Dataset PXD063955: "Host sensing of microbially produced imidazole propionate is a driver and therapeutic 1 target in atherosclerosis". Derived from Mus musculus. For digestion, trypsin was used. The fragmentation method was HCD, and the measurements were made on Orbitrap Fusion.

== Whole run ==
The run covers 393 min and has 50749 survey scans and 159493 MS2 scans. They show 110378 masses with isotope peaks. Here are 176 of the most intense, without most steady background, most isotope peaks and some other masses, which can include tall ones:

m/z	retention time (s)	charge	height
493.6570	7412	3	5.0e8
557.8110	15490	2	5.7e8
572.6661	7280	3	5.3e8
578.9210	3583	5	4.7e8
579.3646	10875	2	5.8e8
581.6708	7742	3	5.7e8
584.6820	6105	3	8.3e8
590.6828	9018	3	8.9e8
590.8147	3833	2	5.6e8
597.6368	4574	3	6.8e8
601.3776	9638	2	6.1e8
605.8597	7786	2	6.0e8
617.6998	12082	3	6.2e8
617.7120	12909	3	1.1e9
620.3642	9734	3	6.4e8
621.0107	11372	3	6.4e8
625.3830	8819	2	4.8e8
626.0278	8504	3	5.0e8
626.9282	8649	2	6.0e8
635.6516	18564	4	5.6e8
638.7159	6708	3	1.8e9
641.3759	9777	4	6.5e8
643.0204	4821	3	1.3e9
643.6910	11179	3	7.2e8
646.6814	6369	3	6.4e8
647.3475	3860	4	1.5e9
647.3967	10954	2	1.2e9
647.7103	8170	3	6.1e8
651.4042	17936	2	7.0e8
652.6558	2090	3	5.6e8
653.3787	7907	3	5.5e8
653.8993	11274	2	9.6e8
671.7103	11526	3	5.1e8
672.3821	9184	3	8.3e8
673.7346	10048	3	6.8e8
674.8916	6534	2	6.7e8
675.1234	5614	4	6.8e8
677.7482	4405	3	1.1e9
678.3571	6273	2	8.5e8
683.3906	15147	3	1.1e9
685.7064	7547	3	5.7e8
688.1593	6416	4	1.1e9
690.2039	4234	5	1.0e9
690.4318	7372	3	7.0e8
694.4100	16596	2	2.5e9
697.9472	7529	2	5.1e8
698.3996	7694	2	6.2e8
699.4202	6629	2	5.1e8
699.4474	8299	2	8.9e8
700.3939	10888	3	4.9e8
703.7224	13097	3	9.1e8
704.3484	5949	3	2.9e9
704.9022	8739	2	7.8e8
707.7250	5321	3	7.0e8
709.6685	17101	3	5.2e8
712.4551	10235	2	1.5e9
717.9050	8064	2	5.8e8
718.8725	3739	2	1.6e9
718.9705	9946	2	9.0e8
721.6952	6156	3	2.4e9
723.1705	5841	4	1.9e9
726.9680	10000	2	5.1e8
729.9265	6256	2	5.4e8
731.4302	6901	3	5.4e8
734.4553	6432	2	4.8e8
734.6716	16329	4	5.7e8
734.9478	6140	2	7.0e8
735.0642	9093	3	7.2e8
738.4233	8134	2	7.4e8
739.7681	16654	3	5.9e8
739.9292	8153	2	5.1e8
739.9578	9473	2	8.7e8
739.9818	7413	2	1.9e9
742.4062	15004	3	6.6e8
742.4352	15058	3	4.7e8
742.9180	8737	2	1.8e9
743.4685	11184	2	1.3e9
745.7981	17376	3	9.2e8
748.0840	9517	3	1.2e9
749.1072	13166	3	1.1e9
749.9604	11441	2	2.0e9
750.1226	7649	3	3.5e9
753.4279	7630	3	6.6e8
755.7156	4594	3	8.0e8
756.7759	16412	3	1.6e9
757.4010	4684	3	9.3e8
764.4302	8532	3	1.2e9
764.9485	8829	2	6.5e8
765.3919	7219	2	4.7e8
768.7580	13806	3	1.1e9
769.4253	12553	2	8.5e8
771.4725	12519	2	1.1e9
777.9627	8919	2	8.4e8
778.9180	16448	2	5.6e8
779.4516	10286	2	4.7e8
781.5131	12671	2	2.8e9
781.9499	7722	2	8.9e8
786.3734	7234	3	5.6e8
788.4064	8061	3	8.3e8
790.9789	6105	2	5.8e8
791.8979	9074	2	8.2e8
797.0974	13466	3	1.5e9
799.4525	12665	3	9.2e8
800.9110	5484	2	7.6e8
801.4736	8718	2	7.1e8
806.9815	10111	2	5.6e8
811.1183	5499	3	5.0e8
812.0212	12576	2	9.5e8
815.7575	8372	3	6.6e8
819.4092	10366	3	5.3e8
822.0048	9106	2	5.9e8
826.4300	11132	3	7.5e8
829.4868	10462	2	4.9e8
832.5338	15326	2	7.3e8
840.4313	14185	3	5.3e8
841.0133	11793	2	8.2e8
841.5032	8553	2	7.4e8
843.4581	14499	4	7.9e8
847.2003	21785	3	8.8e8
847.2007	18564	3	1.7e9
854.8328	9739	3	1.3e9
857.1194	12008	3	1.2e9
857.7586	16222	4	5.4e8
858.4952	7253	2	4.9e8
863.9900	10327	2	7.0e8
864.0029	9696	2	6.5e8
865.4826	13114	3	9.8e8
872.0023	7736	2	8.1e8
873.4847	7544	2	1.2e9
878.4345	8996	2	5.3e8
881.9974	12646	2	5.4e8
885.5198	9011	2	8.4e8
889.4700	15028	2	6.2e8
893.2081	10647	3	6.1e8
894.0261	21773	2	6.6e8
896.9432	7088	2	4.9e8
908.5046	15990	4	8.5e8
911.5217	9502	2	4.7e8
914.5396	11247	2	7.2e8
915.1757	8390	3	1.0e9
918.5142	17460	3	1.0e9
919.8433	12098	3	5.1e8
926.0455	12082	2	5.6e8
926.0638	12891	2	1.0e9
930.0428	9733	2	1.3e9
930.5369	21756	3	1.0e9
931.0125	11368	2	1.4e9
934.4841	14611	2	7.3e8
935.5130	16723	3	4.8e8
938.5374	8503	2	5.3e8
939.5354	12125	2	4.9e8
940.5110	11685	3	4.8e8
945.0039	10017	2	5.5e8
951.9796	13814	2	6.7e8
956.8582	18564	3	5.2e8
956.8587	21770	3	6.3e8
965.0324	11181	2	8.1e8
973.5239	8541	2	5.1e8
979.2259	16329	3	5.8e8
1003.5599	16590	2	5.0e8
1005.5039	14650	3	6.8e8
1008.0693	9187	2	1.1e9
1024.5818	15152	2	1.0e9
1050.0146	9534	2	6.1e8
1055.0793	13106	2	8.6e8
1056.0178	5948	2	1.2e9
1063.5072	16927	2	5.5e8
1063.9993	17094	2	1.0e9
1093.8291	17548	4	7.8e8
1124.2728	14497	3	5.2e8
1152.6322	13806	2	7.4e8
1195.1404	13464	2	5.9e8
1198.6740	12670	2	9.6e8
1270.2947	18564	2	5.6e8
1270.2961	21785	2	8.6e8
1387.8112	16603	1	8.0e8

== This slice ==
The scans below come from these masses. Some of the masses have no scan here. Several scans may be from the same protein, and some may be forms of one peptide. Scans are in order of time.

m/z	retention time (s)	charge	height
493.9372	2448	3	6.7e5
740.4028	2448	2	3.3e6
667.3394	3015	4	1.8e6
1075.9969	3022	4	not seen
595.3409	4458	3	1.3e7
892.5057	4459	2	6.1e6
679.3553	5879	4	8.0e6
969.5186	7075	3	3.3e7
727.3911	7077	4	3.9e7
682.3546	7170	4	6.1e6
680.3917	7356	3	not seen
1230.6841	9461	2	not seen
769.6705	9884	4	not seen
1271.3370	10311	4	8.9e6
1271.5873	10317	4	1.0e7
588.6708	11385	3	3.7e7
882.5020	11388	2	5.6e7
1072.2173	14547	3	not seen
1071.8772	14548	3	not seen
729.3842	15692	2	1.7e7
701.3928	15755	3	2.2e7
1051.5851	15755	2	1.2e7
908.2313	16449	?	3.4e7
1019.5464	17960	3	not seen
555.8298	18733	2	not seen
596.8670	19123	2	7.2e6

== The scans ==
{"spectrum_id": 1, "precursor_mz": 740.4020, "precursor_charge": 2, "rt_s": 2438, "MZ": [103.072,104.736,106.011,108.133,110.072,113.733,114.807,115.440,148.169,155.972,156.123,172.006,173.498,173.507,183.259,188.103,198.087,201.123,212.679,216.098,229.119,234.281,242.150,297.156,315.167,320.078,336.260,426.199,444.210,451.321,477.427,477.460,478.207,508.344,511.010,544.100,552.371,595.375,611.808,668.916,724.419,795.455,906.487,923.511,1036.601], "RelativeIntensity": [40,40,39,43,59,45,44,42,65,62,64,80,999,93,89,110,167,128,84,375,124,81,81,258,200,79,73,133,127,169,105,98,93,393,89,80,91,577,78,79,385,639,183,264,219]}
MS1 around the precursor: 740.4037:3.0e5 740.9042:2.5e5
Identified fragments: 188.10 -> a2 | 198.09 -> b2-18 | 201.12 -> internal TV | 216.10 -> b2 | 229.12 -> internal VE | 242.15 -> internal LQ | 297.16 -> b3-18 | 315.17 -> b3 | 426.20 -> b4-18 | 444.21 -> b4 | 451.32 -> y1 | 508.34 -> y2 | 595.38 -> y3 | 724.42 -> y4 | 795.46 -> y5 | 906.49 -> y6-17 | 923.51 -> y6 | 1036.60 -> y7
Candidate: NTVELQAESGK(+304.21) (confidence 0.99)
From: Protein phosphatase 1G (Ppm1g, Q61074)

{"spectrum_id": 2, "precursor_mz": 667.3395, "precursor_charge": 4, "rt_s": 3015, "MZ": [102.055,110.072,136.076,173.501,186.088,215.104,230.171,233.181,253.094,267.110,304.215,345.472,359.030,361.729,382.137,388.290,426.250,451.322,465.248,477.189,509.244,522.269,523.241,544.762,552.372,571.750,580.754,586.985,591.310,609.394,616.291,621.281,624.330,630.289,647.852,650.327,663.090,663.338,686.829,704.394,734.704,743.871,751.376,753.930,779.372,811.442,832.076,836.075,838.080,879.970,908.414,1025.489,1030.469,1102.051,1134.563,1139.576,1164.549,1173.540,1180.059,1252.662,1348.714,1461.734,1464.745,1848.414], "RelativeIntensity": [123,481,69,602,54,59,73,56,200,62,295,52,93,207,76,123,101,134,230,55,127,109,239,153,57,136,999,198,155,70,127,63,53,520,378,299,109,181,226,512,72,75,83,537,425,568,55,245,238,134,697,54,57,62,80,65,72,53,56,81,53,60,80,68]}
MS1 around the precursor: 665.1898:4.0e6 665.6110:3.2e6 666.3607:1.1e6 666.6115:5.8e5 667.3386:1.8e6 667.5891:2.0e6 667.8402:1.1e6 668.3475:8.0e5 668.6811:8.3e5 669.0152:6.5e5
Identified fragments: 102.06 -> Imm-E | 110.07 -> Imm-H | 186.09 -> internal GQ | 215.10 -> internal DV | 253.09 -> internal HD | 267.11 -> internal EH | 304.22 -> y2^2 | 361.73 -> y3^2 | 382.14 -> internal EHD | 426.25 -> y4^2 | 451.32 -> y1 | 465.25 -> b1 | 522.27 -> b2 | 523.24 -> b6^2 | 571.75 -> b7-18^2 | 580.75 -> b7^2 | 586.99 -> y12^3 | 591.31 -> y7^2 | 621.28 -> b8-18^2 | 630.29 -> b8^2 | 647.85 -> y8^2 | 650.33 -> b3 | 663.09 -> precursor-17^4 | 663.34 -> precursor-17^4 iso1 | 686.83 -> b9^2 | 704.39 -> y9^2 | 734.70 -> y16^3 | 751.38 -> a4 | 753.93 -> y10^2 | 779.37 -> b4 | 811.44 -> y11^2 | 879.97 -> y12^2 | 908.41 -> b5 | 1030.47 -> b15^2
Candidate: (+304.21)-C(+57.02)GQEEHDVLLSNEEDRK(+304.21) (confidence 0.99)
From: Testin (Tes, Q921W7)

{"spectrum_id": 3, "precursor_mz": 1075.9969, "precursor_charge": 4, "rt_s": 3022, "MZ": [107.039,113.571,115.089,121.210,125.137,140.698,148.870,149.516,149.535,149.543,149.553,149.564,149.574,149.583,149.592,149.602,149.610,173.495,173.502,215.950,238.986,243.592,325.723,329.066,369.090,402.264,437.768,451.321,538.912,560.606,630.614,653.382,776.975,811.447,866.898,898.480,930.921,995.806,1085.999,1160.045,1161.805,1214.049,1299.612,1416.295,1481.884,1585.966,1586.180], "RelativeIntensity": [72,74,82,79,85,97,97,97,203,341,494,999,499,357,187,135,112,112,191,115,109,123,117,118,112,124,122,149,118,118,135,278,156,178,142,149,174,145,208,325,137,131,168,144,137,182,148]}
Identified fragments: 451.32 -> y1 | 653.38 -> y3 | 811.45 -> y5 | 866.90 -> b14^2 | 898.48 -> y6 | 930.92 -> b16^2 | 1086.00 -> b19-18^2 | 1299.61 -> y10
Candidate: (+304.21)-GHTGFSSNSEHGTEAGQISEPGTATGEAGPSC(+57.02)SSASDK(+304.21) (confidence 0.60)
From: Protein phosphatase 1G (Ppm1g, Q61074), if the peptide is right

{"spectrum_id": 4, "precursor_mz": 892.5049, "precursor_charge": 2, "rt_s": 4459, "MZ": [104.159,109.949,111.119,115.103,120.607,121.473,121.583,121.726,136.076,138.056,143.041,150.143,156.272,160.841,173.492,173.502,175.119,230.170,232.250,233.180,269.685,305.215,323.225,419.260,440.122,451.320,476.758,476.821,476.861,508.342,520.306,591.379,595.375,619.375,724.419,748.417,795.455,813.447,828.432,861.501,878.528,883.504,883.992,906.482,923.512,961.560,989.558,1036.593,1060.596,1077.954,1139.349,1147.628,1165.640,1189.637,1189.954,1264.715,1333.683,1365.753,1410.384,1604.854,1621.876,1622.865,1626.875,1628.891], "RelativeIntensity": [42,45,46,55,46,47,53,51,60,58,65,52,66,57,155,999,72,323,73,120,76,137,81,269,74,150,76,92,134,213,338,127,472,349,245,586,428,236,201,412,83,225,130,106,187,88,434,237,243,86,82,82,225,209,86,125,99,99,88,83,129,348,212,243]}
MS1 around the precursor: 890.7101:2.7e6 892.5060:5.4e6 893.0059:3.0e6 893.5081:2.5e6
Compared with scan 1, the neutral mass is about 304.21 Da heavier. Recurring here: that scan's y1, y2, y3, y4, y5, y6 and y7. Shifted by that mass: scan 1's b2 to 520.31, b3 to 619.38, b4 to 748.42.
Identified fragments: 305.22 -> cleaved tag | 419.26 -> b1 | 451.32 -> y1 | 508.34 -> y2 | 520.31 -> b2 | 591.38 -> a3 | 595.38 -> y3 | 619.38 -> b3 | 724.42 -> y4 | 748.42 -> b4 | 795.46 -> y5 | 861.50 -> b5 | 883.50 -> precursor-18^2 | 883.99 -> precursor-17^2 | 906.48 -> y6-17 | 923.51 -> y6 | 961.56 -> a6 | 989.56 -> b6 | 1036.59 -> y7 | 1060.60 -> b7 | 1147.63 -> y8-18 | 1165.64 -> y8 | 1189.64 -> b8 | 1264.72 -> y9 | 1333.68 -> b10 | 1365.75 -> y10
Candidate: (+304.21)-NTVELQAESGK(+304.21) (confidence 0.99)
From: Protein phosphatase 1G (Ppm1g, Q61074)

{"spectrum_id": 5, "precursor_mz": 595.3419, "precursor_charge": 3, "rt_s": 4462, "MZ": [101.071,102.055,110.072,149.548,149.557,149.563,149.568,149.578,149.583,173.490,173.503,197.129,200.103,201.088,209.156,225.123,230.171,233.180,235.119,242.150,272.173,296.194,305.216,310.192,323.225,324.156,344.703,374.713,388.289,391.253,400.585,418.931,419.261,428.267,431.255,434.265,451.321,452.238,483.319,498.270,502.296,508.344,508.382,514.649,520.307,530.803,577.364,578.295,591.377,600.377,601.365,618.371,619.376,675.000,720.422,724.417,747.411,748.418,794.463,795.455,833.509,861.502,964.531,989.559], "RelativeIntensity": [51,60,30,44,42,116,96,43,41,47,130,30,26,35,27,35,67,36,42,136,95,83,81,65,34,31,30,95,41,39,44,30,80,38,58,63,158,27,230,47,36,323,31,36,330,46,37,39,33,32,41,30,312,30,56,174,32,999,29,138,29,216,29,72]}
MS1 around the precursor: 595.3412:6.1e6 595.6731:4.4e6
The same neutral mass as scan 4, at another charge and at about the same time. Recurring here: scan 4's b3, b4, b5, b6, y1, y2, y4 and y5.
Identified fragments: 101.07 -> Imm-Q | 102.06 -> Imm-E | 200.10 -> internal QA | 201.09 -> internal AE | 242.15 -> internal LQ | 305.22 -> cleaved tag | 419.26 -> b1 | 451.32 -> y1 | 502.30 -> b2-18 | 508.34 -> y2 | 520.31 -> b2 | 577.36 -> y3-18 | 591.38 -> a3 | 601.37 -> b3-18 | 619.38 -> b3 | 720.42 -> a4 | 724.42 -> y4 | 748.42 -> b4 | 795.46 -> y5 | 833.51 -> a5 | 861.50 -> b5 | 989.56 -> b6
Candidate: (+304.21)-NTVELQAESGK(+304.21) (confidence 0.99)
From: Protein phosphatase 1G (Ppm1g, Q61074)

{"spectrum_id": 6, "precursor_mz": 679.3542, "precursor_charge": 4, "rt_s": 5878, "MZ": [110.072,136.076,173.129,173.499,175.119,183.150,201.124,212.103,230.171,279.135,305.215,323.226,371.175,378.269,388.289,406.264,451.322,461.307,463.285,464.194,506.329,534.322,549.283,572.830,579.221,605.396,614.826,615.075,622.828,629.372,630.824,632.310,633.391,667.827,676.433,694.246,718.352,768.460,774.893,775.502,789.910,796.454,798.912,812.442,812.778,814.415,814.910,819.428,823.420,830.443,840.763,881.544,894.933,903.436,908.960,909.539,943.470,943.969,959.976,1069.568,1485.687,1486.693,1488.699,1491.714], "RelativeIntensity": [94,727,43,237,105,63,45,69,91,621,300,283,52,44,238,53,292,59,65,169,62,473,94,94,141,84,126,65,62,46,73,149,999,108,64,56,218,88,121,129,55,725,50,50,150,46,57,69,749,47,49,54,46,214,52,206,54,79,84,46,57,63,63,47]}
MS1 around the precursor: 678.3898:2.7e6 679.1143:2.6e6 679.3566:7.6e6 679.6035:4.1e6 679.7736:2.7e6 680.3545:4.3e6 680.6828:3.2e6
Identified fragments: 110.07 -> Imm-H | 136.08 -> Imm-Y | 175.12 -> y1 | 305.22 -> cleaved tag | 371.18 -> internal LC(+57.02)P | 378.27 -> a1 | 406.26 -> b1 | 463.29 -> b2 | 464.19 -> y3 | 506.33 -> a3 | 534.32 -> b3 | 549.28 -> y11^3 | 579.22 -> y4 | 605.40 -> a4 | 632.31 -> y7^2 | 633.39 -> b4 | 667.83 -> y8^2 | 694.25 -> y5 | 718.35 -> y9^2 | 768.46 -> a5 | 774.89 -> y10^2 | 796.45 -> b5 | 814.42 -> y11-18^2 | 814.91 -> y11-17^2 | 823.42 -> y11^2 | 881.54 -> a6 | 903.44 -> y12^2 | 909.54 -> b6 | 959.98 -> y13^2 | 1069.57 -> b7
Candidate: (+304.21)-TGAVYLC(+57.02)PLTAHK(+304.21)DDC(+57.02)ER (confidence 0.99)
From: Integrin alpha-3 (Itga3, Q62470)

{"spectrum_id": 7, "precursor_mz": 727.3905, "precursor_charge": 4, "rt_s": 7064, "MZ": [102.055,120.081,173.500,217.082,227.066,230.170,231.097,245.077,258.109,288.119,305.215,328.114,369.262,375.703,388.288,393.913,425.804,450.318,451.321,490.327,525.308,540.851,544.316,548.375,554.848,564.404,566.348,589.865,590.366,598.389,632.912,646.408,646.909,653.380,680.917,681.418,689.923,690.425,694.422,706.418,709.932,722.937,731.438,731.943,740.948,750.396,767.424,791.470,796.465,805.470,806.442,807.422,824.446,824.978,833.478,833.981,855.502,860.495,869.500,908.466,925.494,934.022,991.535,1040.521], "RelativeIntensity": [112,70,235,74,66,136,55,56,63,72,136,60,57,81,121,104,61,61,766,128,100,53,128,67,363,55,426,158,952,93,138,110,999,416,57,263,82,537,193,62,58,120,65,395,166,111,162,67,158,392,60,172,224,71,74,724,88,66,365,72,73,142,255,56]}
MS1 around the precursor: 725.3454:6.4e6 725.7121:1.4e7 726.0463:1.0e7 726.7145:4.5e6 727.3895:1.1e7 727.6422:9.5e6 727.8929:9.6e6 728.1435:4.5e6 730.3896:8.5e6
Identified fragments: 102.06 -> Imm-E | 217.08 -> internal DT | 227.07 -> internal ED-18 | 231.10 -> internal TE | 245.08 -> internal ED | 258.11 -> internal EGA | 288.12 -> internal TEG | 305.22 -> cleaved tag | 369.26 -> b1^2 | 375.70 -> y4-17^2 | 425.80 -> b2^2 | 451.32 -> y1 | 490.33 -> b3^2 | 554.85 -> b4^2 | 566.35 -> y2 | 590.37 -> b5^2 | 646.91 -> b6^2 | 653.38 -> y3 | 681.42 -> b7-18^2 | 690.43 -> b7^2 | 731.94 -> b8-18^2 | 740.95 -> b8^2 | 750.40 -> y4-17 | 767.42 -> y4 | 796.47 -> b9-18^2 | 805.47 -> b9^2 | 806.44 -> y5-18 | 807.42 -> y5-17 | 824.45 -> y5 | 824.98 -> b10-18^2 | 833.98 -> b10^2 | 860.50 -> b11-18^2 | 869.50 -> b11^2 | 908.47 -> y6-17 | 925.49 -> y6 | 934.02 -> b12^2 | 991.54 -> b13^2 | 1040.52 -> y7
Candidate: (+304.21)-K(+304.21)LEEALSTEGAEDTGNSDK(+304.21) (confidence 0.99)
From: Protein phosphatase 1G (Ppm1g, Q61074)

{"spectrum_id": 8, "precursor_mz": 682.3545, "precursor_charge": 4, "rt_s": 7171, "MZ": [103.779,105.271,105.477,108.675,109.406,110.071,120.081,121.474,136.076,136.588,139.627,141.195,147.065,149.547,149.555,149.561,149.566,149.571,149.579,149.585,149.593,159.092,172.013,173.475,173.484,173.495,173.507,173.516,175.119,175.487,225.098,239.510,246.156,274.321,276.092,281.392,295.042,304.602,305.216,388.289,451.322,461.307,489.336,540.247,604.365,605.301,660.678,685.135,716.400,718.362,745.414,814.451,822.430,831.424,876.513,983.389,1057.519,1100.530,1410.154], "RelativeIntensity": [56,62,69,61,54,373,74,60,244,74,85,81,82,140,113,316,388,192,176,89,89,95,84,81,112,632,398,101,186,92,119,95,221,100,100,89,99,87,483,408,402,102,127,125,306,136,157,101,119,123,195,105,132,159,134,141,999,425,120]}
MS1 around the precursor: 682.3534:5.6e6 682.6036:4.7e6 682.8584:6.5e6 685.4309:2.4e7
Identified fragments: 110.07 -> Imm-H | 136.08 -> Imm-Y | 175.12 -> y1 | 246.16 -> y2 | 305.22 -> cleaved tag | 489.34 -> b2 | 604.37 -> b3 | 716.40 -> y6 | 745.41 -> y10^2 | 822.43 -> b5 | 831.42 -> y7 | 1057.52 -> y9 | 1100.53 -> b7
Candidate: (+304.21)-ALDMSYDHK(+304.21)PEDEVELAR (confidence 0.99)
From: Protein phosphatase 1G (Ppm1g, Q61074)

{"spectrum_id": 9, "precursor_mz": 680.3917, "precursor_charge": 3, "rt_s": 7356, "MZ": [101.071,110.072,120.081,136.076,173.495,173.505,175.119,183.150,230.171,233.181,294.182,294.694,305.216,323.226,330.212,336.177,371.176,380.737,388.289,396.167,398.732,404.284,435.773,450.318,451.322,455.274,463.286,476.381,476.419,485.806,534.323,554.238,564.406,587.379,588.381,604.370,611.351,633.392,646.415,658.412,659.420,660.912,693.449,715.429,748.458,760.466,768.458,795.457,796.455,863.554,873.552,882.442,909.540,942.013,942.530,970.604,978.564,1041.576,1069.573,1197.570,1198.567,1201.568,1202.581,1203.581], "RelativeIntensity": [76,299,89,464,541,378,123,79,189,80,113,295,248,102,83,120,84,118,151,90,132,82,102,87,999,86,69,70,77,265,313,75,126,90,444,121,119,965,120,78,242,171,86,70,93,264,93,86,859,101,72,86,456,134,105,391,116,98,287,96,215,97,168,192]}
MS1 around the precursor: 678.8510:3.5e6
Against scan 6, the neutral mass is about 675.23 Da lighter. The peaks in common include scan 6's b2, b3, b4, b5, b6 and b7. Moved by the same mass, divided by the ion's charge: scan 6's y7^2 to 294.69 (y2^2 here), y8^2 to 330.21 (y3^2 here), y9^2 to 380.74 (y4^2 here), y11^2 to 485.81 (y6^2 here).
Identified fragments: 110.07 -> Imm-H | 136.08 -> Imm-Y | 294.69 -> y2^2 | 305.22 -> cleaved tag | 330.21 -> y3^2 | 371.18 -> internal LC(+57.02)P | 380.74 -> y4^2 | 451.32 -> y1 | 463.29 -> b2 | 485.81 -> y6^2 | 534.32 -> b3 | 588.38 -> y2 | 633.39 -> b4 | 659.42 -> y3 | 760.47 -> y4 | 768.46 -> a5 | 796.46 -> b5 | 873.55 -> y5 | 909.54 -> b6 | 970.60 -> y6 | 1041.58 -> a7 | 1069.57 -> b7
Candidate: (+304.21)-TGAVYLC(+57.02)PLTAHK(+304.21) (confidence 0.99)
From: Integrin alpha-3 (Itga3, Q62470)

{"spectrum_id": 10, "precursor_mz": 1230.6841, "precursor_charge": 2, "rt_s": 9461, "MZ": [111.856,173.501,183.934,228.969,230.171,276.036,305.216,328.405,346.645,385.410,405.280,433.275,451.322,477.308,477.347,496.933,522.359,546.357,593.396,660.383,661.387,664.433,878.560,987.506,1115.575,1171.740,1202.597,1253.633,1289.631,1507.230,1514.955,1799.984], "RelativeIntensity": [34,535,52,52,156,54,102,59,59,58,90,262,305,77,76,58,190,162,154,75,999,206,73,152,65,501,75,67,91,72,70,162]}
Identified fragments: 305.22 -> cleaved tag | 405.28 -> a1 | 433.28 -> b1 | 451.32 -> y1 | 522.36 -> y2 | 546.36 -> b2 | 593.40 -> y3 | 661.39 -> b3 | 664.43 -> y4 | 878.56 -> y6 | 987.51 -> b7 | 1115.58 -> b8 | 1171.74 -> y9 | 1202.60 -> b9 | 1289.63 -> b10 | 1799.98 -> y16
Candidate: (+304.21)-QLDPGGDQSSPPVTLAAAK(+304.21) (confidence 0.99)
From: Integrin alpha-3 (Itga3, Q62470)

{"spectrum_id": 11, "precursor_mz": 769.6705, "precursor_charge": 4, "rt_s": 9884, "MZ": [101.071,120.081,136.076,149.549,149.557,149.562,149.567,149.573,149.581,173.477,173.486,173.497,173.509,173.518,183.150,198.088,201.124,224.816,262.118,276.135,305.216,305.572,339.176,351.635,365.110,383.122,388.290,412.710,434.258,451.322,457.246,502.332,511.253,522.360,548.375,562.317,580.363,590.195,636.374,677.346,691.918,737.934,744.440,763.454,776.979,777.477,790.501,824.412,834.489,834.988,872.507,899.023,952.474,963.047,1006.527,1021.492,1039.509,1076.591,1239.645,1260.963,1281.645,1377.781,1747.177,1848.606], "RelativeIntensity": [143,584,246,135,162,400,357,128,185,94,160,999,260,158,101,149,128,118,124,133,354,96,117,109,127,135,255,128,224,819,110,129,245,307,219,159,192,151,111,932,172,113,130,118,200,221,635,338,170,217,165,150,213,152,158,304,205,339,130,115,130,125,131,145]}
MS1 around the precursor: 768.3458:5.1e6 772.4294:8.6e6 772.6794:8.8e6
Identified fragments: 101.07 -> Imm-Q | 120.08 -> Imm-F | 305.22 -> cleaved tag | 434.26 -> b1 | 451.32 -> y1 | 562.32 -> b2 | 580.36 -> y2 | 677.35 -> b3 | 691.92 -> y6^2 | 776.98 -> y8^2 | 777.48 -> y8^2 iso1 | 790.50 -> y4 | 824.41 -> b4 | 834.49 -> y9^2 | 834.99 -> y9^2 iso1 | 952.47 -> b5 | 1021.49 -> b6-18 | 1039.51 -> b6 | 1239.65 -> b16-18^2
Candidate: (+304.21)-EQDFQSLQQDGLC(+57.02)K(+304.21)PLEK(+304.21) (confidence 0.99)
From: DNA segment, Chr 17, human D6S56E 5 (D17H6S56E-5, A0ABJ3HKP8)

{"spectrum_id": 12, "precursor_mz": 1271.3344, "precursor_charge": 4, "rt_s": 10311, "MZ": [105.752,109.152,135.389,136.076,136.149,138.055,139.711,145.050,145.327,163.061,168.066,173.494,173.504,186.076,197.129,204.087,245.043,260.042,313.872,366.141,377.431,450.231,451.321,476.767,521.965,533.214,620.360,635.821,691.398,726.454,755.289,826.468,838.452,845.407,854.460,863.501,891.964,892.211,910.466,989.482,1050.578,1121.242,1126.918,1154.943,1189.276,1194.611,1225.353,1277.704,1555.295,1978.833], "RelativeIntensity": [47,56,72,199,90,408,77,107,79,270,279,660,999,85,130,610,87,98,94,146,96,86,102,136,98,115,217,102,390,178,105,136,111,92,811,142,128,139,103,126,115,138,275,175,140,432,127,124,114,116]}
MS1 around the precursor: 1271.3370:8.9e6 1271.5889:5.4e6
Identified fragments: 136.08 -> Imm-Y | 138.06 -> oxonium HexNAc fragment | 168.07 -> oxonium HexNAc-2H2O | 186.08 -> oxonium HexNAc-H2O | 197.13 -> internal PV | 204.09 -> oxonium HexNAc | 366.14 -> oxonium HexHexNAc | 451.32 -> y1 | 620.36 -> b3 | 691.40 -> b4 | 726.45 -> y3 | 826.47 -> a5 | 854.46 -> b5 | 863.50 -> y4 | 1050.58 -> b7 | 1126.92 -> Y0^3 | 1194.61 -> Y1^3 | 1277.70 -> b9
Candidate: (+304.21)-SLDAYPVLNQAQAMEN(+1702.58)HTEVHFQK(+304.21) isolated at M+1 (confidence 0.90)
From: Integrin alpha-3 (Itga3, Q62470)

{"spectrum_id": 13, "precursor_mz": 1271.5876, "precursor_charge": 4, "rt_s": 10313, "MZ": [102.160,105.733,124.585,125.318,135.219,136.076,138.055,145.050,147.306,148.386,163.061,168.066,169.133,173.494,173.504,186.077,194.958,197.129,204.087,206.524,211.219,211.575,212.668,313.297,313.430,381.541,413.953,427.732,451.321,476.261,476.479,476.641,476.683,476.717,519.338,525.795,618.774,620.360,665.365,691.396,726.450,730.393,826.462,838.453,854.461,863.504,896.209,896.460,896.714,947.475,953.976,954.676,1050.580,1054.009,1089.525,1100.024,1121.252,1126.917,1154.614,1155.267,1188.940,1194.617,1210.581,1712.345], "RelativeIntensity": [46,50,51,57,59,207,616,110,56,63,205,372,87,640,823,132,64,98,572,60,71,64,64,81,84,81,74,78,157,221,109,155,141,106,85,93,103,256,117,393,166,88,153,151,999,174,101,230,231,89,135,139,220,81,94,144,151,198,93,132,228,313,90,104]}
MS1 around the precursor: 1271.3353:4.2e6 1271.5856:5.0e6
Identified fragments: 136.08 -> Imm-Y | 138.06 -> oxonium HexNAc fragment | 168.07 -> oxonium HexNAc-2H2O | 169.13 -> internal PV-28 | 186.08 -> oxonium HexNAc-H2O | 197.13 -> internal PV | 204.09 -> oxonium HexNAc | 451.32 -> y1 | 620.36 -> b3 | 665.37 -> y8^2 | 691.40 -> b4 | 726.45 -> y3 | 826.46 -> a5 | 854.46 -> b5 | 863.50 -> y4 | 896.21 -> Y1^4 | 896.46 -> Y1^4 iso1 | 896.71 -> Y1^4 iso2 | 1050.58 -> b7 | 1126.92 -> Y0^3 | 1194.62 -> Y1^3
Candidate: (+304.21)-SLDAYPVLNQAQAMEN(+1702.58)HTEVHFQK(+304.21) isolated at M+2 (confidence 0.90)
From: Integrin alpha-3 (Itga3, Q62470)

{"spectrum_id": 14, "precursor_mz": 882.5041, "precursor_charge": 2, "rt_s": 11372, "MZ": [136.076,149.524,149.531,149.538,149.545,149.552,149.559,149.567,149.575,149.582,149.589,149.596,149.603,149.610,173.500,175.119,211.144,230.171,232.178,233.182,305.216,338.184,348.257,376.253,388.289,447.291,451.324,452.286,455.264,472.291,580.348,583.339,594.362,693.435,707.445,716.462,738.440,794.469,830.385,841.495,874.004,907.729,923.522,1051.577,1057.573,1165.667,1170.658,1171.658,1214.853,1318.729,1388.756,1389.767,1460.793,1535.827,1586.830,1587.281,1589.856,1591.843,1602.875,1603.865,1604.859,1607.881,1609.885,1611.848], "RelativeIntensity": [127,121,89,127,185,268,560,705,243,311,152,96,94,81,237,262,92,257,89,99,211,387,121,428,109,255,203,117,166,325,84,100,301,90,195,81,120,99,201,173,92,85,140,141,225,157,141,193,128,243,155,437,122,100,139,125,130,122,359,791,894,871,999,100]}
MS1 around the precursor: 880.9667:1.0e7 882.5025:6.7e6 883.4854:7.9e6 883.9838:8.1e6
Identified fragments: 175.12 -> y1 | 305.22 -> cleaved tag | 348.26 -> a1 | 376.25 -> b1 | 447.29 -> b2 | 452.29 -> internal LQPL | 455.26 -> y4-17 | 472.29 -> y4 | 594.36 -> b3 | 707.45 -> b4 | 794.47 -> b5 | 841.50 -> y7 | 874.00 -> precursor-17^2 | 923.52 -> b6 | 1051.58 -> b7 | 1057.57 -> y9 | 1170.66 -> y10 | 1171.66 -> y10 iso1 | 1388.76 -> y12 | 1389.77 -> b10
Candidate: (+304.21)-AAFLSEQLQPLSR (confidence 0.99)
From: Integrin alpha-3 (Itga3, Q62470)

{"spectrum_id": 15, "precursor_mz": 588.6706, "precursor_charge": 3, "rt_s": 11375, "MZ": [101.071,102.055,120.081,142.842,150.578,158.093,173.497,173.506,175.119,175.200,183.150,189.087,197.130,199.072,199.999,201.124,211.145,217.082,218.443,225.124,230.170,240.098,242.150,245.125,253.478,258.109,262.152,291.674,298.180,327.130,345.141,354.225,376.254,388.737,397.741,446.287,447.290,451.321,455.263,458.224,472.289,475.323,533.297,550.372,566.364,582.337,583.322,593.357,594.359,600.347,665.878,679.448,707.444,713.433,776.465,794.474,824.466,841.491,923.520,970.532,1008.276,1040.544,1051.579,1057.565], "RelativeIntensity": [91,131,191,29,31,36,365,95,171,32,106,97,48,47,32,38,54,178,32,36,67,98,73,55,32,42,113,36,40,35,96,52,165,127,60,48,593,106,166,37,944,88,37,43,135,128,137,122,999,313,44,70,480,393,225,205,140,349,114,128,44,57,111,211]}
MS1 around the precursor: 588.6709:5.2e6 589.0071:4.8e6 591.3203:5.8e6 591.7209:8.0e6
Same neutral mass as scan 14, at another charge and at about the same time. The peaks in common include scan 14's b4, b5, b6, b7, y1, y4, y7 and y9.
Identified fragments: 101.07 -> Imm-Q | 102.06 -> Imm-E | 120.08 -> Imm-F | 158.09 -> y1-17 | 175.12 -> y1 | 183.15 -> internal PL-28 | 189.09 -> internal SE-28 | 199.07 -> internal SE-18 | 201.12 -> internal LS | 211.15 -> internal PL | 217.08 -> internal SE | 240.10 -> internal EQ-18 | 242.15 -> internal QL | 245.13 -> y2-17 | 258.11 -> internal EQ | 262.15 -> y2 | 291.67 -> y5-18^2 | 298.18 -> internal PLS | 327.13 -> internal SEQ-18 | 345.14 -> internal SEQ | 376.25 -> b1 | 447.29 -> b2 | 455.26 -> y4-17 | 458.22 -> internal LSEQ | 472.29 -> y4 | 566.36 -> a3 | 582.34 -> y5-18 | 583.32 -> y5-17 | 594.36 -> b3 | 600.35 -> y5 | 679.45 -> a4 | 707.44 -> b4 | 713.43 -> y6 | 776.47 -> b5-18 | 794.47 -> b5 | 824.47 -> y7-17 | 841.49 -> y7 | 923.52 -> b6 | 970.53 -> y8 | 1040.54 -> y9-17 | 1051.58 -> b7 | 1057.57 -> y9
Candidate: (+304.21)-AAFLSEQLQPLSR (confidence 0.99)
From: Integrin alpha-3 (Itga3, Q62470)

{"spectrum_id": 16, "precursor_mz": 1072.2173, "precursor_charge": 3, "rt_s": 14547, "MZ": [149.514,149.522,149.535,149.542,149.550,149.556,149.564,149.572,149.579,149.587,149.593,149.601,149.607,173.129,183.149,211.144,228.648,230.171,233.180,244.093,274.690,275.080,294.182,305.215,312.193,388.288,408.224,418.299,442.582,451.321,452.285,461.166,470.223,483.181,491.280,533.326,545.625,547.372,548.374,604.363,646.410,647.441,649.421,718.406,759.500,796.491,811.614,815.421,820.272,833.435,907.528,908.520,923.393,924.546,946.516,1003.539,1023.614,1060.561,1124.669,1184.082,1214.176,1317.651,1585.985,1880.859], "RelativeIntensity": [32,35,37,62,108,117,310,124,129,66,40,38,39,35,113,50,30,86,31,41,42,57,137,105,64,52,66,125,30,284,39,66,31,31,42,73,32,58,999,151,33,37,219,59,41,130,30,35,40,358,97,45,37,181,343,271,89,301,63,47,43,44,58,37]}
Identified fragments: 183.15 -> internal PI-28 | 211.14 -> internal PI | 274.69 -> y2^2 | 275.08 -> internal NC(+57.02) | 294.18 -> internal PIT-18 | 305.22 -> cleaved tag | 312.19 -> internal PIT | 418.30 -> b1 | 451.32 -> y1 | 533.33 -> b2 | 548.37 -> y2 | 604.36 -> b3 | 649.42 -> y3 | 718.41 -> b4 | 796.49 -> y4 | 815.42 -> b5-18 | 833.44 -> b5 | 907.53 -> y5-17 | 924.55 -> y5 | 946.52 -> b6 | 1003.54 -> b7 | 1023.61 -> y6 | 1060.56 -> b8 | 1124.67 -> y7 | 1317.65 -> b10
Candidate: (+304.21)-LDANDLGGPC(+57.02)SSNC(+57.02)NPITVQFTPK(+304.21) isolated at M+1 (confidence 0.95)
From: DNA segment, Chr 17, human D6S56E 5 (D17H6S56E-5, A0ABJ3HKP8)

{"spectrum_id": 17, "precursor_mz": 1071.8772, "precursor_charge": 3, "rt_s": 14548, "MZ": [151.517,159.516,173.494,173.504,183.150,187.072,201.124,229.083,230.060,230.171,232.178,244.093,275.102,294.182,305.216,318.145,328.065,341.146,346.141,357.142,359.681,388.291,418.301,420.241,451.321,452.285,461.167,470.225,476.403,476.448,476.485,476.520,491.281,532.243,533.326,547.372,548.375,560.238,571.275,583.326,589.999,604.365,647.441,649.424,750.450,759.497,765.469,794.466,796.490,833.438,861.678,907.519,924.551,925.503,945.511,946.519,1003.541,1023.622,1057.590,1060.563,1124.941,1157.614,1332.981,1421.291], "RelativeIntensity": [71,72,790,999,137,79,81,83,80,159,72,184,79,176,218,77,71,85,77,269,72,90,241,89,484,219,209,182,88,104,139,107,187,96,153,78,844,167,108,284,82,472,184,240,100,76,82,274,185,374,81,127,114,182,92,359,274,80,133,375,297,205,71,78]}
Identified fragments: 305.22 -> cleaved tag | 418.30 -> b1 | 451.32 -> y1 | 533.33 -> b2 | 548.38 -> y2 | 604.37 -> b3 | 649.42 -> y3 | 796.49 -> y4 | 833.44 -> b5 | 907.52 -> y5-17 | 924.55 -> y5 | 946.52 -> b6 | 1003.54 -> b7 | 1023.62 -> y6 | 1060.56 -> b8 | 1157.61 -> b9
Candidate: (+304.21)-LDANDLGGPC(+57.02)SSNC(+57.02)NPITVQFTPK(+304.21) (confidence 0.99)
From: DNA segment, Chr 17, human D6S56E 5 (D17H6S56E-5, A0ABJ3HKP8)

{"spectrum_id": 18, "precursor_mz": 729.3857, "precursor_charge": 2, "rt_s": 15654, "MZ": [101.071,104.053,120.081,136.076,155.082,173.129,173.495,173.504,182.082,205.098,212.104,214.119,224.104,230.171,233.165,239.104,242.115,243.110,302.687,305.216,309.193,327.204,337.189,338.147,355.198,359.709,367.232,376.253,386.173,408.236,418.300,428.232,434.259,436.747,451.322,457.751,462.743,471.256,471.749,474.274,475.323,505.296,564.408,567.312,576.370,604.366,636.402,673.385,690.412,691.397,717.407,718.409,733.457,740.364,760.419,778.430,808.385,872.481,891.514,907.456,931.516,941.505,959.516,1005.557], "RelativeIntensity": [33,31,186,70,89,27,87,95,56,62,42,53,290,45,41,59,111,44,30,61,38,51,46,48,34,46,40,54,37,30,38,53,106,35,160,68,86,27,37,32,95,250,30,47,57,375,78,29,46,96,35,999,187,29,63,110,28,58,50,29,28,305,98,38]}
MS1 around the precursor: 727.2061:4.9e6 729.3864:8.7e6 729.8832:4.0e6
Identified fragments: 120.08 -> Imm-F | 136.08 -> Imm-Y | 155.08 -> internal PG | 182.08 -> y1 | 205.10 -> internal FG | 212.10 -> internal NP | 214.12 -> internal VN | 224.10 -> internal PGS-18 | 239.10 -> y2 | 242.12 -> internal PGS | 305.22 -> cleaved tag | 355.20 -> internal PGSL | 386.17 -> y3 | 434.26 -> b1 | 505.30 -> b2 | 576.37 -> a3 | 604.37 -> b3 | 690.41 -> a4 | 718.41 -> b4 | 740.36 -> y7 | 872.48 -> b6 | 931.52 -> a7 | 941.51 -> b7-18 | 959.52 -> b7
Candidate: (+304.21)-EAVNPGSLFGY (confidence 0.99)
From: Integrin alpha-3 (Itga3, Q62470)

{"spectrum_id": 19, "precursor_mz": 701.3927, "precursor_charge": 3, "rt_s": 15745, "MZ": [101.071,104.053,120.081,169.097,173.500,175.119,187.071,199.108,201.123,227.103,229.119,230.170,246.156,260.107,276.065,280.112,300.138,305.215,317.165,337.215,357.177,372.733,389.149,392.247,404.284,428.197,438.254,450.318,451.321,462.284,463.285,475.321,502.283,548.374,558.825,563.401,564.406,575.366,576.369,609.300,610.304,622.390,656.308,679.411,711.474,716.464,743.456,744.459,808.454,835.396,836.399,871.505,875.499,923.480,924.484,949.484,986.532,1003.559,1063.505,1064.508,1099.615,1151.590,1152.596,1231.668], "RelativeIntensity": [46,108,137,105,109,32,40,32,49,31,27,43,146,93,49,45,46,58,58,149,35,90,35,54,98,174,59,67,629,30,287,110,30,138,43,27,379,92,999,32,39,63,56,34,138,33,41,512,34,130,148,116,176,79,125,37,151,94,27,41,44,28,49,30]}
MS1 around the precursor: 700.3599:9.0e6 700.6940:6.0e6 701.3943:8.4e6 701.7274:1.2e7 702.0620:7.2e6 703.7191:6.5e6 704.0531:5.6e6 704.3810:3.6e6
Identified fragments: 101.07 -> Imm-Q | 104.05 -> Imm-M | 120.08 -> Imm-F | 169.10 -> internal PA | 201.12 -> internal LD-28 | 229.12 -> internal LD | 260.11 -> internal MQ | 276.07 -> internal DC(+57.02) | 300.14 -> internal PAM | 305.22 -> cleaved tag | 357.18 -> internal QLD | 389.15 -> internal LDC(+57.02) | 392.25 -> b1 | 428.20 -> internal PAMQ | 451.32 -> y1 | 463.29 -> b2 | 548.37 -> a3 | 564.41 -> y2 | 576.37 -> b3 | 656.31 -> internal PAMQLD | 711.47 -> y3 | 716.46 -> a5 | 744.46 -> b5 | 871.51 -> y4 | 875.50 -> b6 | 986.53 -> y5 | 1003.56 -> b7 | 1099.62 -> y6 | 1231.67 -> b9
Candidate: (+304.21)-SAIPAMQLDC(+57.02)FIK(+304.21) (confidence 0.99)
From: Peflin (Pef1, Q8BFY6)
Probable co-eluting peptide: (+304.21)-VAFGEDIDLPETFDAR [z=3] - 175.12 -> y1 | 246.16 -> y2 | 475.32 -> b2 | 609.30 -> y5 | 622.39 -> b3 | 679.41 -> b4 | 808.45 -> b5 | 835.40 -> y7 | 923.48 -> b6 | 1063.51 -> y9 | 1151.59 -> b8

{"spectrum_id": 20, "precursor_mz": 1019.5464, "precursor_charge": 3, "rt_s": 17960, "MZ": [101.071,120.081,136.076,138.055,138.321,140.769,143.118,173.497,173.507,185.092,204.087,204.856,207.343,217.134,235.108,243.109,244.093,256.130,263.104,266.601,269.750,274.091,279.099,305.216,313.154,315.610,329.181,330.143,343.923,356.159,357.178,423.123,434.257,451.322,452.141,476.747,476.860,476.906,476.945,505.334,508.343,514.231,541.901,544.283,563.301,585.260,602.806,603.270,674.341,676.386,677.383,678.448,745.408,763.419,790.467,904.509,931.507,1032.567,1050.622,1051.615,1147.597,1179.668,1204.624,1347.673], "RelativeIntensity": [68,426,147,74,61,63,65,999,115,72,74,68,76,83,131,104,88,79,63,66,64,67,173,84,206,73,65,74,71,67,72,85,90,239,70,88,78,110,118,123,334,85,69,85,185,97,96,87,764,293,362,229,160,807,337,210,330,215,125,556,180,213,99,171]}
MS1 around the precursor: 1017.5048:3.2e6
Identified fragments: 101.07 -> Imm-Q | 120.08 -> Imm-F | 305.22 -> cleaved tag | 357.18 -> internal QDI | 451.32 -> y1 | 505.33 -> b2 | 508.34 -> y2 | 544.28 -> internal PFEGL | 677.38 -> b4 | 678.45 -> y4 | 790.47 -> b5 | 904.51 -> b6 | 1032.57 -> b7 | 1051.62 -> y7 | 1147.60 -> b8 | 1179.67 -> y9 | 1204.62 -> b9
Candidate: (+304.21)-SIGDINQDGFQDIAVGAPFEGLGK(+304.21) (confidence 0.99)
From: Integrin alpha-3 (Itga3, Q62470)

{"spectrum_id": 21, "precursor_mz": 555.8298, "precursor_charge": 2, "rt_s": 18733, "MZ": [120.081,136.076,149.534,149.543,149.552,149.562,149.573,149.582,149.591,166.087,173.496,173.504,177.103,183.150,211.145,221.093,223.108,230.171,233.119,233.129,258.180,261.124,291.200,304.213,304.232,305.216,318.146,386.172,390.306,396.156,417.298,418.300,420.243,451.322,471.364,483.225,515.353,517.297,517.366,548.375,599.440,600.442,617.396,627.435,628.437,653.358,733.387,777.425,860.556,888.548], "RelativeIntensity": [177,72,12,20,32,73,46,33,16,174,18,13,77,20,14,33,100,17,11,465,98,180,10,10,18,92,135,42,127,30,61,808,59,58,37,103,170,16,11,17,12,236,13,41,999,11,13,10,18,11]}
Identified fragments: 120.08 -> Imm-F | 136.08 -> Imm-Y | 166.09 -> y1 | 183.15 -> internal PL-28 | 211.15 -> internal PL | 221.09 -> internal YG | 223.11 -> y2 | 233.13 -> internal PY-28 | 261.12 -> internal PY | 305.22 -> cleaved tag | 318.15 -> internal PYG | 386.17 -> y3 | 390.31 -> a1 | 418.30 -> b1 | 483.23 -> y4 | 515.35 -> b2 | 600.44 -> a3 | 628.44 -> b3 | 860.56 -> a5 | 888.55 -> b5
Candidate: (+304.21)-LPLPYGF (confidence 0.95)
From: Protein phosphatase 1G (Ppm1g, Q61074) (or a close relative)

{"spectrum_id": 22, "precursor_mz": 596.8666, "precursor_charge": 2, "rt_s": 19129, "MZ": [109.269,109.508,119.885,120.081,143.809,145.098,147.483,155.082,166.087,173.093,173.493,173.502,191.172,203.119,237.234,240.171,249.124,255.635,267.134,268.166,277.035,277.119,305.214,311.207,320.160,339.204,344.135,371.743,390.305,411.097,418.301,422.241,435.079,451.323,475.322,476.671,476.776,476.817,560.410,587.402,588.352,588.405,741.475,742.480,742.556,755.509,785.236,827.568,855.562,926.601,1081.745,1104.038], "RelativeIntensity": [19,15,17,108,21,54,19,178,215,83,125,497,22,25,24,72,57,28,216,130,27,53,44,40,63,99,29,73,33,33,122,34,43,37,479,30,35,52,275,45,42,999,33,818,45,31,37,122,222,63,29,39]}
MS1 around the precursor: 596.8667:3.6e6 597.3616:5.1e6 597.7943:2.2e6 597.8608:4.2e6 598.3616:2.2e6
Identified fragments: 120.08 -> Imm-F | 145.10 -> internal AT-28 | 155.08 -> internal PG | 166.09 -> y1 | 173.09 -> internal AT | 249.12 -> y2-18 | 267.13 -> y2 | 268.17 -> internal GLP | 305.21 -> cleaved tag | 320.16 -> y3-18 | 339.20 -> internal PGLA | 390.31 -> a1 | 418.30 -> b1 | 475.32 -> b2 | 560.41 -> a3 | 588.35 -> precursor-17^2 | 588.41 -> b3 | 742.48 -> b5 | 827.57 -> a6 | 855.56 -> b6 | 926.60 -> b7
Candidate: (+304.21)-LGLPGLATF (confidence 0.99)
From: Integrin alpha-3 (Itga3, Q62470)

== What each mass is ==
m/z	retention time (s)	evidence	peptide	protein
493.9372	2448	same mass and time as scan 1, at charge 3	NTVELQAESGK(+304.21)	Ppm1g
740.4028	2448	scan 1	NTVELQAESGK(+304.21)	Ppm1g
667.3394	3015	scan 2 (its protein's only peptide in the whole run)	(+304.21)-C(+57.02)GQEEHDVLLSNEEDRK(+304.21)	Tes (rests on one peptide)
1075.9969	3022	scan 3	(+304.21)-GHTGFSSNSEHGTEAGQISEPGTATGEAGPSC(+57.02)SSASDK(+304.21) (uncertain)	Ppm1g, if the peptide is right
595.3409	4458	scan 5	(+304.21)-NTVELQAESGK(+304.21)	Ppm1g
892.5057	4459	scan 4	(+304.21)-NTVELQAESGK(+304.21)	Ppm1g
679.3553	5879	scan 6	(+304.21)-TGAVYLC(+57.02)PLTAHK(+304.21)DDC(+57.02)ER	Itga3
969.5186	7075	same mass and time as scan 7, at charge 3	(+304.21)-K(+304.21)LEEALSTEGAEDTGNSDK(+304.21)	Ppm1g
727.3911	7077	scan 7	(+304.21)-K(+304.21)LEEALSTEGAEDTGNSDK(+304.21)	Ppm1g
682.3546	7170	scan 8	(+304.21)-ALDMSYDHK(+304.21)PEDEVELAR	Ppm1g
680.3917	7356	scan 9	(+304.21)-TGAVYLC(+57.02)PLTAHK(+304.21)	Itga3
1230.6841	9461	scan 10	(+304.21)-QLDPGGDQSSPPVTLAAAK(+304.21)	Itga3
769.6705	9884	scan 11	(+304.21)-EQDFQSLQQDGLC(+57.02)K(+304.21)PLEK(+304.21)	D17H6S56E-5
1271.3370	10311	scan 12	(+304.21)-SLDAYPVLNQAQAMEN(+1702.58)HTEVHFQK(+304.21) isolated at M+1	Itga3
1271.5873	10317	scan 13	(+304.21)-SLDAYPVLNQAQAMEN(+1702.58)HTEVHFQK(+304.21) isolated at M+2	Itga3
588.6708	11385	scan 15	(+304.21)-AAFLSEQLQPLSR	Itga3
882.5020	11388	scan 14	(+304.21)-AAFLSEQLQPLSR	Itga3
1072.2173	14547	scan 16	(+304.21)-LDANDLGGPC(+57.02)SSNC(+57.02)NPITVQFTPK(+304.21) isolated at M+1	D17H6S56E-5
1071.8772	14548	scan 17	(+304.21)-LDANDLGGPC(+57.02)SSNC(+57.02)NPITVQFTPK(+304.21)	D17H6S56E-5
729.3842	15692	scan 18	(+304.21)-EAVNPGSLFGY	Itga3
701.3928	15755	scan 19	(+304.21)-SAIPAMQLDC(+57.02)FIK(+304.21)	Pef1
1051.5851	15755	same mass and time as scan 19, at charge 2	(+304.21)-SAIPAMQLDC(+57.02)FIK(+304.21)	Pef1
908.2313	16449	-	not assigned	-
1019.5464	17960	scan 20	(+304.21)-SIGDINQDGFQDIAVGAPFEGLGK(+304.21)	Itga3
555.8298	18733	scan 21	(+304.21)-LPLPYGF	Ppm1g (or a close relative)
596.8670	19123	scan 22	(+304.21)-LGLPGLATF	Itga3

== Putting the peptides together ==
- Scans 1, 4, 5, 7, 8 and 21: 4 peptides of Protein phosphatase 1G (Ppm1g, Q61074). These scans cover residues 23-29, 356-373, 506-516 and 518-536 of its 542 residues. 1 of the peptides could also come from a close relative. Scan 3 may belong here too.
- Scans 6, 9, 10, 12, 13, 14, 15, 18, 20 and 22: 8 peptides of Integrin alpha-3 (Itga3, Q62470). These scans cover residues 44-54, 88-105, 376-399, 423-431, 591-614, 630-642 and 878-896 of its 1053 residues.
- Scans 11, 16 and 17: 2 peptides of DNA segment, Chr 17, human D6S56E 5 (D17H6S56E-5, A0ABJ3HKP8). These scans cover residues 216-239 and 525-542 of its 621 residues.